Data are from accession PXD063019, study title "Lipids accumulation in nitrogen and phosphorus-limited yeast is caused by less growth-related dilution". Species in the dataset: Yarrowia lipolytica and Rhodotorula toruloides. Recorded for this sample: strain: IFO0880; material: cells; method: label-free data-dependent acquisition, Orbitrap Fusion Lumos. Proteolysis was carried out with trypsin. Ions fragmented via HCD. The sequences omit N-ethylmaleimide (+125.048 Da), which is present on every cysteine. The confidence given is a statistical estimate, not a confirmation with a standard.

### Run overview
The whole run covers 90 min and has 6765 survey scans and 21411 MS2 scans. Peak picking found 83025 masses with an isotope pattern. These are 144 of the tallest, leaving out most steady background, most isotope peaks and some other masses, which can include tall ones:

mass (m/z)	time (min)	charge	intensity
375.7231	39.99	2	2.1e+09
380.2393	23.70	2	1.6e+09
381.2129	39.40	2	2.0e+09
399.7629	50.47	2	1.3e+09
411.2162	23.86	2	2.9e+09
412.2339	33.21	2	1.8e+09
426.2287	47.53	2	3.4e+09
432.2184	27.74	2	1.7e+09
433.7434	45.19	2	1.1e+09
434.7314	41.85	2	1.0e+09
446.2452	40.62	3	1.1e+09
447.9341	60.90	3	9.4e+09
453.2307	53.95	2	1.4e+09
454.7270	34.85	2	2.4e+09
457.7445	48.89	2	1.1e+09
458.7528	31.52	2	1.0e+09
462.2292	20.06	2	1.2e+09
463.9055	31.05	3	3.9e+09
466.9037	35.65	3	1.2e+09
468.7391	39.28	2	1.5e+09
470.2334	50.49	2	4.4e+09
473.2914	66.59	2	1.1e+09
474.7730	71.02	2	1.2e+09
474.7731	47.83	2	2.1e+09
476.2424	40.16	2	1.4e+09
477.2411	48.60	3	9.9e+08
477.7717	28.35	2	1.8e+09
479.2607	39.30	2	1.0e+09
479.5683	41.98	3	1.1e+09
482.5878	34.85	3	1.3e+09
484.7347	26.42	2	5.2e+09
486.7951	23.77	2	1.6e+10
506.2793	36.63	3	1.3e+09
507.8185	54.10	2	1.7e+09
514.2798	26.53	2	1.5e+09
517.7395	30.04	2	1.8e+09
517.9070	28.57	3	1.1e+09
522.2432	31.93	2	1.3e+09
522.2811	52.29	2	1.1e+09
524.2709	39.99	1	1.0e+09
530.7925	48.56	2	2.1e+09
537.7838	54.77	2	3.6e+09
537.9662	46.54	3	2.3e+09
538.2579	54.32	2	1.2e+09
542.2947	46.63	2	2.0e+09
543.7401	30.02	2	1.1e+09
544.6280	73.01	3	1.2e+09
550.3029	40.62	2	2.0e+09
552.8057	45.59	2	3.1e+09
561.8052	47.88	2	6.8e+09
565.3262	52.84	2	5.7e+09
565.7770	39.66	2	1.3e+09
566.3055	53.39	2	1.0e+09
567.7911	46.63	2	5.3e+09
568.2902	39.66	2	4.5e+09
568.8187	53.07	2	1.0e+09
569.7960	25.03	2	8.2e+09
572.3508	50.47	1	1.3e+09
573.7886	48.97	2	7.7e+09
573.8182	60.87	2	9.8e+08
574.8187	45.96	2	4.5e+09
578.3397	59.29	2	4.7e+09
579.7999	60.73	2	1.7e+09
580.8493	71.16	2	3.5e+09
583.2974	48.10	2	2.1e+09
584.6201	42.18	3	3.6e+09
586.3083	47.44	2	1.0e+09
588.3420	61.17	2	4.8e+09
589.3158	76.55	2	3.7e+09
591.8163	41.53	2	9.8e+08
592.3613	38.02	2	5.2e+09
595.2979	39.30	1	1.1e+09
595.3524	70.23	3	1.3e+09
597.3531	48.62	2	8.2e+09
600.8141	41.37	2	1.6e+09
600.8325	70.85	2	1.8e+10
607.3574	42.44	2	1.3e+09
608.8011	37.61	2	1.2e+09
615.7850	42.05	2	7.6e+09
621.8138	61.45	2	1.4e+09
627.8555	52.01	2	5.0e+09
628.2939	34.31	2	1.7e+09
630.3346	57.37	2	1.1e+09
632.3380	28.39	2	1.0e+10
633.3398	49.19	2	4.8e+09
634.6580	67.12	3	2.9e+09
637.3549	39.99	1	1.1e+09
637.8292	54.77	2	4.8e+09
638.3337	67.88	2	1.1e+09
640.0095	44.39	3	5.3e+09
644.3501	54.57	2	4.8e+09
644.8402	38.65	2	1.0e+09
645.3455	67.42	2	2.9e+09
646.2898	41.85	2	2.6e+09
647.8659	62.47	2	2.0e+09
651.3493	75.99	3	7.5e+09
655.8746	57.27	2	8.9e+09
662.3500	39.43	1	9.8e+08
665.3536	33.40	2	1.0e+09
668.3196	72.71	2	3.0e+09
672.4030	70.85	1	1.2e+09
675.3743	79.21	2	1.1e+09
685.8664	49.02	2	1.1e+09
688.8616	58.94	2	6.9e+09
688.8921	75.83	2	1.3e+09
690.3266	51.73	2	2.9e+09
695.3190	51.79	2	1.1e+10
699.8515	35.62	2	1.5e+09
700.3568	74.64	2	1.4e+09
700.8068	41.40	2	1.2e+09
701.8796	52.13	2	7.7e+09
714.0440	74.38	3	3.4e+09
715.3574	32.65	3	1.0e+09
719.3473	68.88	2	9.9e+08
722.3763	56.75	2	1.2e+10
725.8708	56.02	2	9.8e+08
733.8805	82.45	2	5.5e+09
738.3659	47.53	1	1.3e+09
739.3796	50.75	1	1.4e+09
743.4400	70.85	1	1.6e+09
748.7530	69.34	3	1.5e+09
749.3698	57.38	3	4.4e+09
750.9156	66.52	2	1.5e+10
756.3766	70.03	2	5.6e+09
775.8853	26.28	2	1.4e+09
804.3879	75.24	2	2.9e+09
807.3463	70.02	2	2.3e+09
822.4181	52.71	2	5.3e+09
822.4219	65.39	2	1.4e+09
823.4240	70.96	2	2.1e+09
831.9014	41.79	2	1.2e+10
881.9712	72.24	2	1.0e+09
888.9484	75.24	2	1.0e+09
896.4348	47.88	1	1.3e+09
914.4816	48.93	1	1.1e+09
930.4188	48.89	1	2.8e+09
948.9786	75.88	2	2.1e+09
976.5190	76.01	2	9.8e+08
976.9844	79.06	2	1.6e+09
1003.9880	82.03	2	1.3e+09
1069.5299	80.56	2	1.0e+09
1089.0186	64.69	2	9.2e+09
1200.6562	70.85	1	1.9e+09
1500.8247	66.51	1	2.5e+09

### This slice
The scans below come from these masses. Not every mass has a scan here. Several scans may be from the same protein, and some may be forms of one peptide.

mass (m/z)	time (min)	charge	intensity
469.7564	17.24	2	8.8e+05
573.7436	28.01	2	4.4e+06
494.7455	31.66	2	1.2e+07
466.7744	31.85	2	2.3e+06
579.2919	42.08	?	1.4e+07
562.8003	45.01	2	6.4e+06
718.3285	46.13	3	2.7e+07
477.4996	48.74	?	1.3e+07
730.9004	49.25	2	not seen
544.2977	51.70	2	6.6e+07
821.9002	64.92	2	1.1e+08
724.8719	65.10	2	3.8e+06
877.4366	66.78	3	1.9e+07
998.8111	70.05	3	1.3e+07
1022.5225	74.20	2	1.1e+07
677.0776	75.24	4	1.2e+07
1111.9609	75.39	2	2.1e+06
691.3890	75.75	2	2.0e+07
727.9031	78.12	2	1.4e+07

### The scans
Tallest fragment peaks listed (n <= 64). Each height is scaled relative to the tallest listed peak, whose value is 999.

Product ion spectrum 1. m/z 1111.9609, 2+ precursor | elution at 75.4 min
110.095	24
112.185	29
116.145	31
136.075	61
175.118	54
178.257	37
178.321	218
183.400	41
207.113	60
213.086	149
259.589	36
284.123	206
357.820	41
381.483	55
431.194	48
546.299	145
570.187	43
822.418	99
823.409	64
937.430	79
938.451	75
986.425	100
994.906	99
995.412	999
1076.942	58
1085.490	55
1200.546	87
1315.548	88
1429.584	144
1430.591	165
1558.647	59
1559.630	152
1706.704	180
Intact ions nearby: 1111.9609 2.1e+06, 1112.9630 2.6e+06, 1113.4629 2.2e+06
Putative peptide: AYPDAFEDDDFDFESGQVR (fairly high, 90%)
Fragment matches:
m/z 136.075: imm Y
m/z 175.118: y1
m/z 207.113: a2
m/z 284.123: internal-PDA
m/z 431.194: internal-PDAF
m/z 546.299: y5
m/z 822.418: y7
m/z 937.430: y8
m/z 994.906: y17^2
m/z 1429.584: y12
m/z 1430.591: y12+i
m/z 1558.647: y13

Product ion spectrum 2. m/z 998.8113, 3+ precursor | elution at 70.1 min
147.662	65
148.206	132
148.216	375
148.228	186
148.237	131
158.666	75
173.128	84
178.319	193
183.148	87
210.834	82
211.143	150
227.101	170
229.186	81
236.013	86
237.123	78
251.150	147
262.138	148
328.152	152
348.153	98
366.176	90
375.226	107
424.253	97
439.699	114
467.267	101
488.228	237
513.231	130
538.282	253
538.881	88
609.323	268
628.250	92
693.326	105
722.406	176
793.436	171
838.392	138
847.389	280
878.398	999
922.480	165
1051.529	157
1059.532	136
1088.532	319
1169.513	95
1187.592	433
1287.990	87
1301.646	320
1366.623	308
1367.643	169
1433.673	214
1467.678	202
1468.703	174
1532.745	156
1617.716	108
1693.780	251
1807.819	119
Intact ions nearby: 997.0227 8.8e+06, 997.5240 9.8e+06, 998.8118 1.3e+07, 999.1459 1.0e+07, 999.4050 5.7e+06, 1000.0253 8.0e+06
Putative peptide: LHDPETGQPLVNPETGEEEEAIAYLDK (high, 99%)
Fragment matches:
m/z 183.148: internal-PL-CO
m/z 211.143: internal-PL
m/z 227.101: internal-PE
m/z 251.150: b2
m/z 262.138: y2
m/z 366.176: b3
m/z 375.226: y3
m/z 424.253: internal-PLVN
m/z 439.699: b8^2
m/z 488.228: b9^2
m/z 513.231: internal-PETGQ
m/z 538.282: y4
m/z 609.323: y5
m/z 693.326: b6
m/z 722.406: y6
m/z 793.436: y7
m/z 838.392: y15-H2O^2
m/z 847.389: y15^2
m/z 878.398: b8
m/z 922.480: y8
m/z 1051.529: y9
m/z 1088.532: b10
m/z 1187.592: b11
m/z 1301.646: b12
m/z 1366.623: y12
m/z 1467.678: y13
m/z 1693.780: y15
m/z 1807.819: y16

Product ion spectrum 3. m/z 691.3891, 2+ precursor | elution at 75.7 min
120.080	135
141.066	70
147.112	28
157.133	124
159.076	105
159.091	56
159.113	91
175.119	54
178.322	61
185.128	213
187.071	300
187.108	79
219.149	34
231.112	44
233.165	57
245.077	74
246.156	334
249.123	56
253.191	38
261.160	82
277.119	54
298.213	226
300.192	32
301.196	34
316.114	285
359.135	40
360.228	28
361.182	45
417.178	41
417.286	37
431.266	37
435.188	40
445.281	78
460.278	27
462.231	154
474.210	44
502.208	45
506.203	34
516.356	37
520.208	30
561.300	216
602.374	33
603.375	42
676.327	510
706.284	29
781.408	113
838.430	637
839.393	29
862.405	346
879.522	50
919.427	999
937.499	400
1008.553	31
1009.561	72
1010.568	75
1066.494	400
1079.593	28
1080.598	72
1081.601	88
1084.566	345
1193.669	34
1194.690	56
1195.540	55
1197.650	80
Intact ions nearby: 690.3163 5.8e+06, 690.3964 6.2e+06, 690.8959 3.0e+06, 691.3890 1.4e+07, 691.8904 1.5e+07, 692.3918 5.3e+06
Putative peptide: ALLFVGGTYDVVK (high, 99%)
Fragment matches:
m/z 120.080: imm F
m/z 147.112: y1
m/z 157.133: a2
m/z 185.128: b2
m/z 298.213: b3
m/z 360.228: internal-LFV
m/z 417.286: a4
m/z 445.281: b4
m/z 460.278: y4
m/z 781.408: y7
m/z 838.430: y8
m/z 937.499: y9
m/z 1084.566: y10
m/z 1197.650: y11

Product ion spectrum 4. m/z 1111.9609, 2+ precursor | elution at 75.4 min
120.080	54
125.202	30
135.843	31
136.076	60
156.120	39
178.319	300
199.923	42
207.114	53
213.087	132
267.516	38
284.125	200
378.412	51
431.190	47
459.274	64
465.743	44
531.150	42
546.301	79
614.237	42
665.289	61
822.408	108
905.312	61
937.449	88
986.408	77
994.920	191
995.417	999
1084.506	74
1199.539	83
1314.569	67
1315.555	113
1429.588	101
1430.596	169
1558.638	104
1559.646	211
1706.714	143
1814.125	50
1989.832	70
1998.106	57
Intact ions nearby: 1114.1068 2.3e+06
Same precursor as scan 1 and at about the same time. Shared peaks include that scan's y5, y7, y8, y12, y13 and y17^2.
Putative peptide: AYPDAFEDDDFDFESGQVR (high, 99%)
Fragment matches:
m/z 120.080: imm F
m/z 136.076: imm Y
m/z 207.114: a2
m/z 284.125: internal-PDA
m/z 459.274: y4
m/z 546.301: y5
m/z 665.289: b6
m/z 822.408: y7
m/z 937.449: y8
m/z 986.408: y17-NH3^2
m/z 994.920: y17^2
m/z 1084.506: y9
m/z 1199.539: y10
m/z 1314.569: y11
m/z 1429.588: y12
m/z 1430.596: y12+i
m/z 1558.638: y13

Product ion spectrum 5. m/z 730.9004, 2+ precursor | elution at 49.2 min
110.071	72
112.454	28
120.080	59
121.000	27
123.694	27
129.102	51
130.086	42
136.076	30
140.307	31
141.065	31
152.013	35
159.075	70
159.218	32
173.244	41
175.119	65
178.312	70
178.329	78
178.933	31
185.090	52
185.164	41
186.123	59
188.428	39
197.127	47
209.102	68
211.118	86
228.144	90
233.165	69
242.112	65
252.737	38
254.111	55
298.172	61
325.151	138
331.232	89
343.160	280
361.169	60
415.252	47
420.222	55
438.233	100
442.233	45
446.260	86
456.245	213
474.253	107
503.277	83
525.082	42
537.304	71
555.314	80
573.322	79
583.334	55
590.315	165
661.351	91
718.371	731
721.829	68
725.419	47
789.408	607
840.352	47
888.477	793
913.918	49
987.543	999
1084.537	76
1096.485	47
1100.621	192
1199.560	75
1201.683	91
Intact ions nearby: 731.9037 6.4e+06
Putative peptide: ASTTIVVAGASGDLAK (high, 99%)
Fragment matches:
m/z 129.102: y1-H2O
m/z 130.086: y1-NH3
m/z 141.065: b2-H2O
m/z 159.075: b2
m/z 242.112: b3-H2O
m/z 331.232: y3
m/z 343.160: b4-H2O
m/z 361.169: b4
m/z 415.252: internal-TTIV
m/z 446.260: y4
m/z 456.245: b5-H2O
m/z 474.253: b5
m/z 503.277: y5
m/z 555.314: b6-H2O
m/z 573.322: b6
m/z 590.315: y6
m/z 661.351: y7
m/z 718.371: y8
m/z 725.419: b8-H2O
m/z 789.408: y9
m/z 888.477: y10
m/z 987.543: y11
m/z 1100.621: y12
m/z 1201.683: y13

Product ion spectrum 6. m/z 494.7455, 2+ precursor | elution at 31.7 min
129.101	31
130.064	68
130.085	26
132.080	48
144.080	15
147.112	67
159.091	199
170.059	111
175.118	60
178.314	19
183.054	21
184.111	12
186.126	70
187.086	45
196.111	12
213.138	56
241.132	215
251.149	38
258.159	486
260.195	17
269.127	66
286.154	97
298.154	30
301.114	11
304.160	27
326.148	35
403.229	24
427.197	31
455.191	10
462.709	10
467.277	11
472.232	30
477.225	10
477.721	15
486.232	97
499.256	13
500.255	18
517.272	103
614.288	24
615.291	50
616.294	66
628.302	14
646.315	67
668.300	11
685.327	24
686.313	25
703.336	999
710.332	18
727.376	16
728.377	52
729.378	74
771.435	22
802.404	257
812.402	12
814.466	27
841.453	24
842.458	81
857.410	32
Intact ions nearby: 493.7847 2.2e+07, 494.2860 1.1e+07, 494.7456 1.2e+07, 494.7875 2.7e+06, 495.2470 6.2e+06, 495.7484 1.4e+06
Putative peptide: WVGENVER (high, 99%)
Fragment matches:
m/z 159.091: imm W
m/z 175.118: y1
m/z 258.159: a2
m/z 286.154: b2
m/z 301.114: internal-GEN
m/z 304.160: y2
m/z 403.229: y3
m/z 486.232: precursor-NH3^2
m/z 499.256: y4-H2O
m/z 517.272: y4
m/z 628.302: y5-H2O
m/z 646.315: y5
m/z 668.300: b6-NH3
m/z 685.327: b6
m/z 686.313: y6-NH3
m/z 703.336: y6
m/z 802.404: y7

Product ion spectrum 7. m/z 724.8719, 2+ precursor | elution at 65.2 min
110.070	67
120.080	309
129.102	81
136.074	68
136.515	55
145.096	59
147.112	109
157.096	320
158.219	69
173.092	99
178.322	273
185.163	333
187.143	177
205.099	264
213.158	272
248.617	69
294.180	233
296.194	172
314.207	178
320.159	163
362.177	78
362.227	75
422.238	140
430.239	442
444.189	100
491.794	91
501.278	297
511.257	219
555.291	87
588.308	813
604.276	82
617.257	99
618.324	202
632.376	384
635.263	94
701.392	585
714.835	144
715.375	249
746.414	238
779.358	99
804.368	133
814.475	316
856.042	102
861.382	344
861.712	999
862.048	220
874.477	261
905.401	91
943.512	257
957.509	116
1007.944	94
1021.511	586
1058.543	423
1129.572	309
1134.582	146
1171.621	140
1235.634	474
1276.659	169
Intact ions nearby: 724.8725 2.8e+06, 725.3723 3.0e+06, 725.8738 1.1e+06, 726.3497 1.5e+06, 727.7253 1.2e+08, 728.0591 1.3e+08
Putative peptide: TAFADELLSAPASR (high, 99%)
Fragment matches:
m/z 120.080: imm F
m/z 145.096: a2
m/z 173.092: b2
m/z 296.194: internal-LLS-H2O
m/z 314.207: internal-LLS
m/z 320.159: b3
m/z 430.239: y4
m/z 501.278: y5
m/z 588.308: y6
m/z 617.257: b6-H2O
m/z 635.263: b6
m/z 701.392: y7
m/z 814.475: y8
m/z 943.512: y9
m/z 1058.543: y10
m/z 1129.572: y11
m/z 1276.659: y12

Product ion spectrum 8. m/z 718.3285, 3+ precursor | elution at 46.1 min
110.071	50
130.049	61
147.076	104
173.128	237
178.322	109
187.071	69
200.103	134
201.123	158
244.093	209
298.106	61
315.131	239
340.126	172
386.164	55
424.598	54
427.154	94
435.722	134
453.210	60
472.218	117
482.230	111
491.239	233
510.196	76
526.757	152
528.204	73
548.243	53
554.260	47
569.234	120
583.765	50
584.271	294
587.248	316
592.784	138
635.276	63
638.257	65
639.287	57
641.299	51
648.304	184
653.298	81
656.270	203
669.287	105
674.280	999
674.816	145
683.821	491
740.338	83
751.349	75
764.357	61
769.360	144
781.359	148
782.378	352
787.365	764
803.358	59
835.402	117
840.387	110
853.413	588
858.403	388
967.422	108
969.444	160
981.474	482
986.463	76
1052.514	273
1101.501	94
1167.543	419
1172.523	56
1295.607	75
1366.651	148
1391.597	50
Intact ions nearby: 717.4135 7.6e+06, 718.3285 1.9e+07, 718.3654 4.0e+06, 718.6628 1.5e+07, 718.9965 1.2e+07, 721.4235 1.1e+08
Putative peptide: SLSEHDLAQADQALSN(+0.98)HSTQ (high, 98%)
Fragment matches:
m/z 110.071: imm H
m/z 130.049: y1-NH3
m/z 147.076: y1
m/z 173.128: a2
m/z 200.103: internal-AQ
m/z 201.123: b2
m/z 244.093: internal-DQ
m/z 315.131: internal-QAD
m/z 340.126: internal-SN(+0.98)H
m/z 453.210: internal-LSN(+0.98)H
m/z 472.218: y4
m/z 482.230: b9-H2O^2
m/z 491.239: b9^2
m/z 526.757: b10^2
m/z 554.260: b5
m/z 569.234: y5-H2O
m/z 584.271: b11^2
m/z 587.248: y5
m/z 639.287: b12-H2O^2
m/z 641.299: a6
m/z 648.304: b12^2
m/z 656.270: y6-H2O
m/z 669.287: b6
m/z 674.280: y6
m/z 674.816: b13-H2O^2
m/z 683.821: b13^2
m/z 764.357: b7-H2O
m/z 769.360: y7-H2O
m/z 782.378: b7
m/z 787.365: y7
m/z 835.402: b8-H2O
m/z 840.387: y8-H2O
m/z 853.413: b8
m/z 858.403: y8
m/z 969.444: y9-NH3
m/z 981.474: b9
m/z 986.463: y9
m/z 1052.514: b10
m/z 1101.501: y10
m/z 1167.543: b11
m/z 1172.523: y11
m/z 1295.607: b12
m/z 1366.651: b13

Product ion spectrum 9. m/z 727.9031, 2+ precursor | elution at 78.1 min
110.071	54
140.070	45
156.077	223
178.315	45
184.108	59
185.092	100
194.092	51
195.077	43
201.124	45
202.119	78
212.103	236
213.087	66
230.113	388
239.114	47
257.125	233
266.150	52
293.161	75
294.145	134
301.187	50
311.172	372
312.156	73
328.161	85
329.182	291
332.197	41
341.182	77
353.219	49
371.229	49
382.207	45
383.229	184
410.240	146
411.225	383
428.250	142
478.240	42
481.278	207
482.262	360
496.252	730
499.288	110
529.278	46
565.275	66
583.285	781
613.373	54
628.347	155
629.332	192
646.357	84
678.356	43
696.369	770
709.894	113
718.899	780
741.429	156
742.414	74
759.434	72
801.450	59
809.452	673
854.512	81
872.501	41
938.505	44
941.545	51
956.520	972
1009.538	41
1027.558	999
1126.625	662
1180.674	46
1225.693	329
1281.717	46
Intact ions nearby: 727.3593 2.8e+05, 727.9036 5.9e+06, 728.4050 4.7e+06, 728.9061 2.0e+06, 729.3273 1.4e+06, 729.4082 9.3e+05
Putative peptide: QTVVAFIISPAATH (high, 99%)
Fragment matches:
m/z 110.071: imm H
m/z 156.077: y1
m/z 185.092: internal-SP
m/z 201.124: internal-TV
m/z 202.119: a2
m/z 212.103: b2-H2O
m/z 213.087: b2-NH3
m/z 230.113: b2
m/z 239.114: y2-H2O
m/z 257.125: y2
m/z 301.187: a3
m/z 311.172: b3-H2O
m/z 312.156: b3-NH3
m/z 328.161: y3
m/z 329.182: b3
m/z 332.197: internal-AFI
m/z 341.182: internal-PAAT
m/z 371.229: internal-TVVA
m/z 410.240: b4-H2O
m/z 411.225: b4-NH3
m/z 428.250: b4
m/z 478.240: y5-H2O
m/z 481.278: b5-H2O
m/z 482.262: b5-NH3
m/z 496.252: y5
m/z 499.288: b5
m/z 565.275: y6-H2O
m/z 583.285: y6
m/z 628.347: b6-H2O
m/z 629.332: b6-NH3
m/z 646.357: b6
m/z 678.356: y7-H2O
m/z 696.369: y7
m/z 718.899: precursor-H2O^2
m/z 741.429: b7-H2O
m/z 742.414: b7-NH3
m/z 759.434: b7
m/z 809.452: y8
m/z 854.512: b8-H2O
m/z 938.505: y9-H2O
m/z 941.545: b9-H2O
m/z 956.520: y9
m/z 1009.538: y10-H2O
m/z 1027.558: y10
m/z 1126.625: y11
m/z 1180.674: b12-H2O
m/z 1225.693: y12
m/z 1281.717: b13-H2O

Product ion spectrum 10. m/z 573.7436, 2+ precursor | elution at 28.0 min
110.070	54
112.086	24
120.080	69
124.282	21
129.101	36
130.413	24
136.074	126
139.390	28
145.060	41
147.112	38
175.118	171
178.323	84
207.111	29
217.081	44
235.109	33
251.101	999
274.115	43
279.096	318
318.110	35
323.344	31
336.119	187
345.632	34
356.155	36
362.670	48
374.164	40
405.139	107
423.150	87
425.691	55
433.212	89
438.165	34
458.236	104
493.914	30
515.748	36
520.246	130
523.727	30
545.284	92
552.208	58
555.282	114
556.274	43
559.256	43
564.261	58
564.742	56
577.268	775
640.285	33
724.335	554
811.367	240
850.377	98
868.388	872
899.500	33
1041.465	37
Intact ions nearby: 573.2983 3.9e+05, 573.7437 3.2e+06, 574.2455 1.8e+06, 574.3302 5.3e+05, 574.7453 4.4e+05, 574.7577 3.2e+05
Putative peptide: DYGSFGSSNGR (high, 99%)
Fragment matches:
m/z 112.086: imm R-NH3
m/z 120.080: imm F
m/z 136.074: imm Y
m/z 145.060: internal-GS
m/z 175.118: y1
m/z 207.111: internal-SF-CO
m/z 235.109: internal-SF
m/z 251.101: a2
m/z 279.096: b2
m/z 318.110: b3-H2O
m/z 336.119: b3
m/z 362.670: y7^2
m/z 405.139: b4-H2O
m/z 423.150: b4
m/z 425.691: y9-H2O^2
m/z 433.212: y4
m/z 520.246: y5
m/z 552.208: b5-H2O
m/z 559.256: y6-H2O
m/z 564.742: precursor-H2O^2
m/z 577.268: y6
m/z 724.335: y7
m/z 811.367: y8
m/z 850.377: y9-H2O
m/z 868.388: y9

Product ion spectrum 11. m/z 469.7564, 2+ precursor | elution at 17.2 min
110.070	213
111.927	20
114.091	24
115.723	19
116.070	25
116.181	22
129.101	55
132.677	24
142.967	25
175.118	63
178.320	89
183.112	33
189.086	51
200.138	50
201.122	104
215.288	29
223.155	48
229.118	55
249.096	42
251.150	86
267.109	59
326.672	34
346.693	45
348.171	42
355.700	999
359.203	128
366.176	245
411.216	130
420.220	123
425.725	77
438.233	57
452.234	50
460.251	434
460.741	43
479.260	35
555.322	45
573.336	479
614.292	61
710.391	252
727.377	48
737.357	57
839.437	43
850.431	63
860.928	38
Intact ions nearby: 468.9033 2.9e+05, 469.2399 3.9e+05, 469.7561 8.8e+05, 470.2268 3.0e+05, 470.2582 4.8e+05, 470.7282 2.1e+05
Putative peptide: VEHLTPSR (fairly high, 95%)
Fragment matches:
m/z 110.070: imm H
m/z 175.118: y1
m/z 201.122: a2
m/z 223.155: internal-HL-CO
m/z 229.118: b2
m/z 249.096: internal-EH-H2O
m/z 251.150: internal-HL
m/z 267.109: internal-EH
m/z 346.693: y6-H2O^2
m/z 355.700: y6^2
m/z 359.203: y3
m/z 366.176: b3
m/z 411.216: y7-H2O^2
m/z 420.220: y7^2
m/z 460.251: y4
m/z 479.260: b4
m/z 555.322: y5-H2O
m/z 573.336: y5
m/z 710.391: y6
m/z 839.437: y7

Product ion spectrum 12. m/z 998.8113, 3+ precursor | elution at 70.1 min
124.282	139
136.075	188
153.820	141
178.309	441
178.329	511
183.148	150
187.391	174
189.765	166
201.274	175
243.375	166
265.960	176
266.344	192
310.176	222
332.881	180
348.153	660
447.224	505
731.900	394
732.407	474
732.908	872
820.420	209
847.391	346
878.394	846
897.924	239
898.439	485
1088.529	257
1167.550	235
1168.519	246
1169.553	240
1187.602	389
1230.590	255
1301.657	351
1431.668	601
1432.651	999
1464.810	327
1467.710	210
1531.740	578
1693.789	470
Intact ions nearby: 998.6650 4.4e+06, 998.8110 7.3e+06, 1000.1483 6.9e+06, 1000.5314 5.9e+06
The same precursor as scan 2 and at about the same time. Recurring here: scan 2's b8, b10, b11, b12, y13, y15 and y15^2.
Putative peptide: LHDPETGQPLVNPETGEEEEAIAYLDK (low, 60%)
Fragment matches:
m/z 136.075: imm Y
m/z 847.391: y15^2
m/z 878.394: b8
m/z 1088.529: b10
m/z 1187.602: b11
m/z 1301.657: b12
m/z 1432.651: y26-NH3^2
m/z 1467.710: y13
m/z 1693.789: y15

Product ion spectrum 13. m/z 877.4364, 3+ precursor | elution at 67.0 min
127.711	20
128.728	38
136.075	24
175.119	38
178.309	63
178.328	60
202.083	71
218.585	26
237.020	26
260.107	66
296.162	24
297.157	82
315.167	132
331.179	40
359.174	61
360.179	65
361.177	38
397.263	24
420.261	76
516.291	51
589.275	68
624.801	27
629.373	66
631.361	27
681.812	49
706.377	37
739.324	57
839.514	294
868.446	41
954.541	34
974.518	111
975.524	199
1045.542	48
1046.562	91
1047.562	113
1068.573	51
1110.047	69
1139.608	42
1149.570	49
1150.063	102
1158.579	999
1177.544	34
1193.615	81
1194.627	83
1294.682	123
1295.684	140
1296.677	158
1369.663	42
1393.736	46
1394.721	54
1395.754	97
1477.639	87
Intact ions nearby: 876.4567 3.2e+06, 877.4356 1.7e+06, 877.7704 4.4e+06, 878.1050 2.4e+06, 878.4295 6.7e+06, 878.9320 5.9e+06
Putative peptide: NSLPPVVTHNMADDANDPILNQVR (fairly high, 90%)
Fragment matches:
m/z 175.119: y1
m/z 202.083: b2
m/z 297.157: b3-H2O
m/z 315.167: b3
m/z 420.261: y7^2
m/z 516.291: y4
m/z 629.373: y5
m/z 631.361: internal-PPVVTH
m/z 839.514: y7
m/z 954.541: y8
m/z 1068.573: y9
m/z 1110.047: y20^2
m/z 1139.608: y10
m/z 1149.570: y21-H2O^2
m/z 1150.063: y21-NH3^2
m/z 1158.579: y21^2
m/z 1369.663: y12

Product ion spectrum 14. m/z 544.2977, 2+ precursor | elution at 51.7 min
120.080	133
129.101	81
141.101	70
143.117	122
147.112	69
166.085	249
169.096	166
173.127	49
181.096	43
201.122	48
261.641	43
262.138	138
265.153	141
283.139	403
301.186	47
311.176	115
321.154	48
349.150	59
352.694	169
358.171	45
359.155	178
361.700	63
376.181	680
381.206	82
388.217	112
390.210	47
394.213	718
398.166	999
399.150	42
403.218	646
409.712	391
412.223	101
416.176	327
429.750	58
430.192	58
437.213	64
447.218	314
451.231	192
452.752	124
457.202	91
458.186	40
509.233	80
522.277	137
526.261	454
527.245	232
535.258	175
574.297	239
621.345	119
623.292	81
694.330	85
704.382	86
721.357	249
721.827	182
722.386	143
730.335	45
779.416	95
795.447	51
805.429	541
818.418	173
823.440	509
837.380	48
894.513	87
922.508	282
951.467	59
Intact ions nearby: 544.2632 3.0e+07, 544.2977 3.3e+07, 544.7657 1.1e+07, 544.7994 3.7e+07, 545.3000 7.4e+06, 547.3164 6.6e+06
Putative peptide: RHIDVTTVF (high, 98%)
Fragment matches:
m/z 120.080: imm F
m/z 166.085: y1
m/z 261.641: b4^2
m/z 265.153: y2
m/z 311.176: b5^2
m/z 352.694: b6-H2O^2
m/z 361.700: b6^2
m/z 403.218: b7-H2O^2
m/z 412.223: b7^2
m/z 452.752: b8-H2O^2
m/z 522.277: b4
m/z 621.345: b5
m/z 704.382: b6-H2O
m/z 722.386: b6
m/z 795.447: a7
m/z 805.429: b7-H2O
m/z 823.440: b7
m/z 894.513: a8
m/z 922.508: b8

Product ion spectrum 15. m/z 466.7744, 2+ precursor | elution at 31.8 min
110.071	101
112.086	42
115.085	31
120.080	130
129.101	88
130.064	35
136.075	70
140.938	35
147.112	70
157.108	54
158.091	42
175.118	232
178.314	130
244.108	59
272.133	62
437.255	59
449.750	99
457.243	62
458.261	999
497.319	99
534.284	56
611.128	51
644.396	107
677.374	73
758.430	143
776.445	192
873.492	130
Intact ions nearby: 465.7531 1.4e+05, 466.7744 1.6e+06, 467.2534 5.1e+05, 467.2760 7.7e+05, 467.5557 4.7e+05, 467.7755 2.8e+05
Putative peptide: RVQLFNR (high, 98%)
Fragment matches:
m/z 112.086: imm R-NH3
m/z 120.080: imm F
m/z 157.108: y1-H2O
m/z 158.091: y1-NH3
m/z 175.118: y1
m/z 272.133: y2-NH3
m/z 458.261: precursor-NH3^2
m/z 497.319: b4
m/z 644.396: b5
m/z 677.374: y5
m/z 758.430: b6
m/z 776.445: y6

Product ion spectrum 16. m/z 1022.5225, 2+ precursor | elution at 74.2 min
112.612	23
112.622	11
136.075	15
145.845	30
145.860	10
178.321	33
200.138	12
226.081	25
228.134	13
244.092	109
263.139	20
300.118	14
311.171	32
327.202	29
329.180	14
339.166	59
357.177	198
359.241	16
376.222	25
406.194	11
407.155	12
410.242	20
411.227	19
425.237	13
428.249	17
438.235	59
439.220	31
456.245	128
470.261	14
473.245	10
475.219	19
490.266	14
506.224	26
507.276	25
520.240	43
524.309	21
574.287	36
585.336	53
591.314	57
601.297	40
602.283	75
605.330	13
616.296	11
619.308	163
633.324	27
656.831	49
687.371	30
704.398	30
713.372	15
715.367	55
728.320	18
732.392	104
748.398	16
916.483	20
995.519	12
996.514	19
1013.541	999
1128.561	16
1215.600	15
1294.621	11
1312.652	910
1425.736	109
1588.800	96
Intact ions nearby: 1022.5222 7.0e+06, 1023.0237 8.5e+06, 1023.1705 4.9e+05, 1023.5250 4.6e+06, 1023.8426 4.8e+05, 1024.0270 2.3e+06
Putative peptide: ENIVYIPSDPPAYPEALR (high, 99%)
Fragment matches:
m/z 136.075: imm Y
m/z 200.138: internal-NI-CO
m/z 226.081: b2-H2O
m/z 228.134: internal-NI
m/z 244.092: b2
m/z 263.139: internal-VY
m/z 300.118: internal-PSD
m/z 327.202: internal-NIV
m/z 329.180: a3
m/z 339.166: b3-H2O
m/z 357.177: b3
m/z 359.241: y3
m/z 376.222: internal-IVY
m/z 411.227: internal-PEAL
m/z 428.249: a4
m/z 438.235: b4-H2O
m/z 439.220: b4-NH3
m/z 456.245: b4
m/z 490.266: internal-NIVY
m/z 507.276: y9^2
m/z 585.336: y5
m/z 591.314: a5
m/z 601.297: b5-H2O
m/z 602.283: b5-NH3
m/z 619.308: b5
m/z 656.831: y12^2
m/z 704.398: a6
m/z 713.372: y13^2
m/z 715.367: b6-NH3
m/z 732.392: b6
m/z 748.398: y6
m/z 916.483: b8
m/z 996.514: y9-NH3
m/z 1013.541: y9
m/z 1128.561: b10
m/z 1215.600: y11
m/z 1312.652: y12
m/z 1425.736: y13
m/z 1588.800: y14

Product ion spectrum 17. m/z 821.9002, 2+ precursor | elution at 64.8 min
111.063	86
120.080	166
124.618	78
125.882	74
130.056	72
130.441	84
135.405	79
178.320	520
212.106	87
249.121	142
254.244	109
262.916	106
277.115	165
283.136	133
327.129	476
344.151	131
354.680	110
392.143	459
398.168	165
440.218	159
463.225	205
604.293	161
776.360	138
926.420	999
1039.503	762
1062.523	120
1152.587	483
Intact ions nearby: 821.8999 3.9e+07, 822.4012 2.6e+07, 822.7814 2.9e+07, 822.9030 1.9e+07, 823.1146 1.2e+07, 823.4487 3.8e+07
Putative peptide: FEDVLLGQYTASGDK (fairly high, 90%)
Fragment matches:
m/z 120.080: imm F
m/z 249.121: a2
m/z 277.115: b2
m/z 392.143: b3
m/z 604.293: b5
m/z 926.420: y9
m/z 1039.503: y10
m/z 1152.587: y11

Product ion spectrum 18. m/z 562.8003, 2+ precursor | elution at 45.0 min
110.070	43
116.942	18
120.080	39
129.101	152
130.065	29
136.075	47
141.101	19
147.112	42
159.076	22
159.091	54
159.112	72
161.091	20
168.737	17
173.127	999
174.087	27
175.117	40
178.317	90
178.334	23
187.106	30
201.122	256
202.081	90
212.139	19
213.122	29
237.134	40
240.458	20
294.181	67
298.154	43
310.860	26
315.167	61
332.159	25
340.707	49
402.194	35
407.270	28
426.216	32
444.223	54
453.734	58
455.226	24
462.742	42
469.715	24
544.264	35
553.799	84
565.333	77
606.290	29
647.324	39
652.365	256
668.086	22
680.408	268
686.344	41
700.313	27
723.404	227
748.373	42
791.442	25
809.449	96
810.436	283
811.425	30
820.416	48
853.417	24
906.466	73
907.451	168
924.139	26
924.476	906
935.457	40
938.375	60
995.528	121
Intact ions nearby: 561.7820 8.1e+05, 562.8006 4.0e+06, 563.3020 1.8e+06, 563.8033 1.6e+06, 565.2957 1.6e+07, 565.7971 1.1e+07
Putative peptide: SINSASGTLFK (high, 99%)
Fragment matches:
m/z 120.080: imm F
m/z 129.101: y1-H2O
m/z 147.112: y1
m/z 159.076: internal-SA
m/z 173.127: a2
m/z 174.087: internal-NS-CO
m/z 201.122: b2
m/z 202.081: internal-NS
m/z 294.181: y2
m/z 315.167: b3
m/z 402.194: b4
m/z 407.270: y3
m/z 453.734: y9-H2O^2
m/z 455.226: b5-H2O
m/z 462.742: y9^2
m/z 553.799: precursor-H2O^2
m/z 565.333: y5
m/z 652.365: y6
m/z 723.404: y7
m/z 810.436: y8
m/z 906.466: y9-H2O
m/z 907.451: y9-NH3
m/z 924.476: y9

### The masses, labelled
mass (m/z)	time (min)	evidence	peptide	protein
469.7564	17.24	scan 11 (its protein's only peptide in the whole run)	VEHLTPSR	Uncharacterized protein (A0A2S9ZXQ7) (rests on one peptide)
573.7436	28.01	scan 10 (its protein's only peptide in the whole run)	DYGSFGSSNGR	DNA 3'-5' helicase (A0A0K3CUU3) (rests on one peptide)
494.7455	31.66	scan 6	WVGENVER	BD-FAE-like domain-containing protein (A0A2S9ZZF1)
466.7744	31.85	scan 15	RVQLFNR	Glycogen [starch] synthase (A0A2T0A2L6)
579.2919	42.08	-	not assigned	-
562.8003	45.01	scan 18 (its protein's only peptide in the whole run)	SINSASGTLFK	BY PROTMAP: gi|472583813|gb|EMS21437.1| carnitine O-acetyltransferase [Rhodosporidium toruloides NP11] gi|647402230|emb|CDR48512.1| RHTO0S18e01684g1_1 [Rhodosporidium toruloides] (A0A0K3C9K2) (rests on one peptide)
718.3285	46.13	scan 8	SLSEHDLAQADQALSN(+0.98)HSTQ	Glycogen [starch] synthase (A0A2T0A2L6)
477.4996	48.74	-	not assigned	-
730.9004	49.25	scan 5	ASTTIVVAGASGDLAK	Glucose-6-phosphate 1-dehydrogenase (A0A061B2U4)
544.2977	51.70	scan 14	RHIDVTTVF	Glycogen [starch] synthase (A0A2T0A2L6)
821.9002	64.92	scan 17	FEDVLLGQYTASGDK	Glucose-6-phosphate 1-dehydrogenase (A0A061B2U4)
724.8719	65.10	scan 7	TAFADELLSAPASR	Amino-acid acetyltransferase, mitochondrial (A0A0K3CJG3)
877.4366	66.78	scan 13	NSLPPVVTHNMADDANDPILNQVR	Glycogen [starch] synthase (A0A2T0A2L6)
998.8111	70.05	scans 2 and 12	LHDPETGQPLVNPETGEEEEAIAYLDK	Amino-acid acetyltransferase, mitochondrial (A0A0K3CJG3)
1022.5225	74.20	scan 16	ENIVYIPSDPPAYPEALR	BD-FAE-like domain-containing protein (A0A2S9ZZF1)
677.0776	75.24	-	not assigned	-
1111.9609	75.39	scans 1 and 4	AYPDAFEDDDFDFESGQVR	Glycogen [starch] synthase (A0A2T0A2L6)
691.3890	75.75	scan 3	ALLFVGGTYDVVK	BD-FAE-like domain-containing protein (A0A2S9ZZF1)
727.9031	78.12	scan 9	QTVVAFIISPAATH	Glycogen [starch] synthase (A0A2T0A2L6)

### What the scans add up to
- Scans 1, 4, 8, 9, 13, 14 and 15: 6 peptides of Glycogen [starch] synthase (AAT19DRAFT_9596, A0A2T0A2L6). These scans cover residues 193-201, 359-372, 443-473, 621-639 and 736-755 of its 755 residues.
- Scans 2 and 7: 2 peptides of Amino-acid acetyltransferase, mitochondrial (FGENESH: predicted gene_8.498, A0A0K3CJG3). These scans cover residues 153-166 and 540-566 of its 963 residues. Scan 12 may belong here too.
- Scans 3, 6 and 16: 3 peptides of BD-FAE-like domain-containing protein (AAT19DRAFT_10688, A0A2S9ZZF1). These scans cover residues 160-177, 265-272 and 461-473 of its 651 residues.
- Scans 5 and 17: 2 peptides of Glucose-6-phosphate 1-dehydrogenase (RHTO0S_09e01750g, A0A061B2U4). These scans cover residues 30-45 and 306-320 of its 517 residues.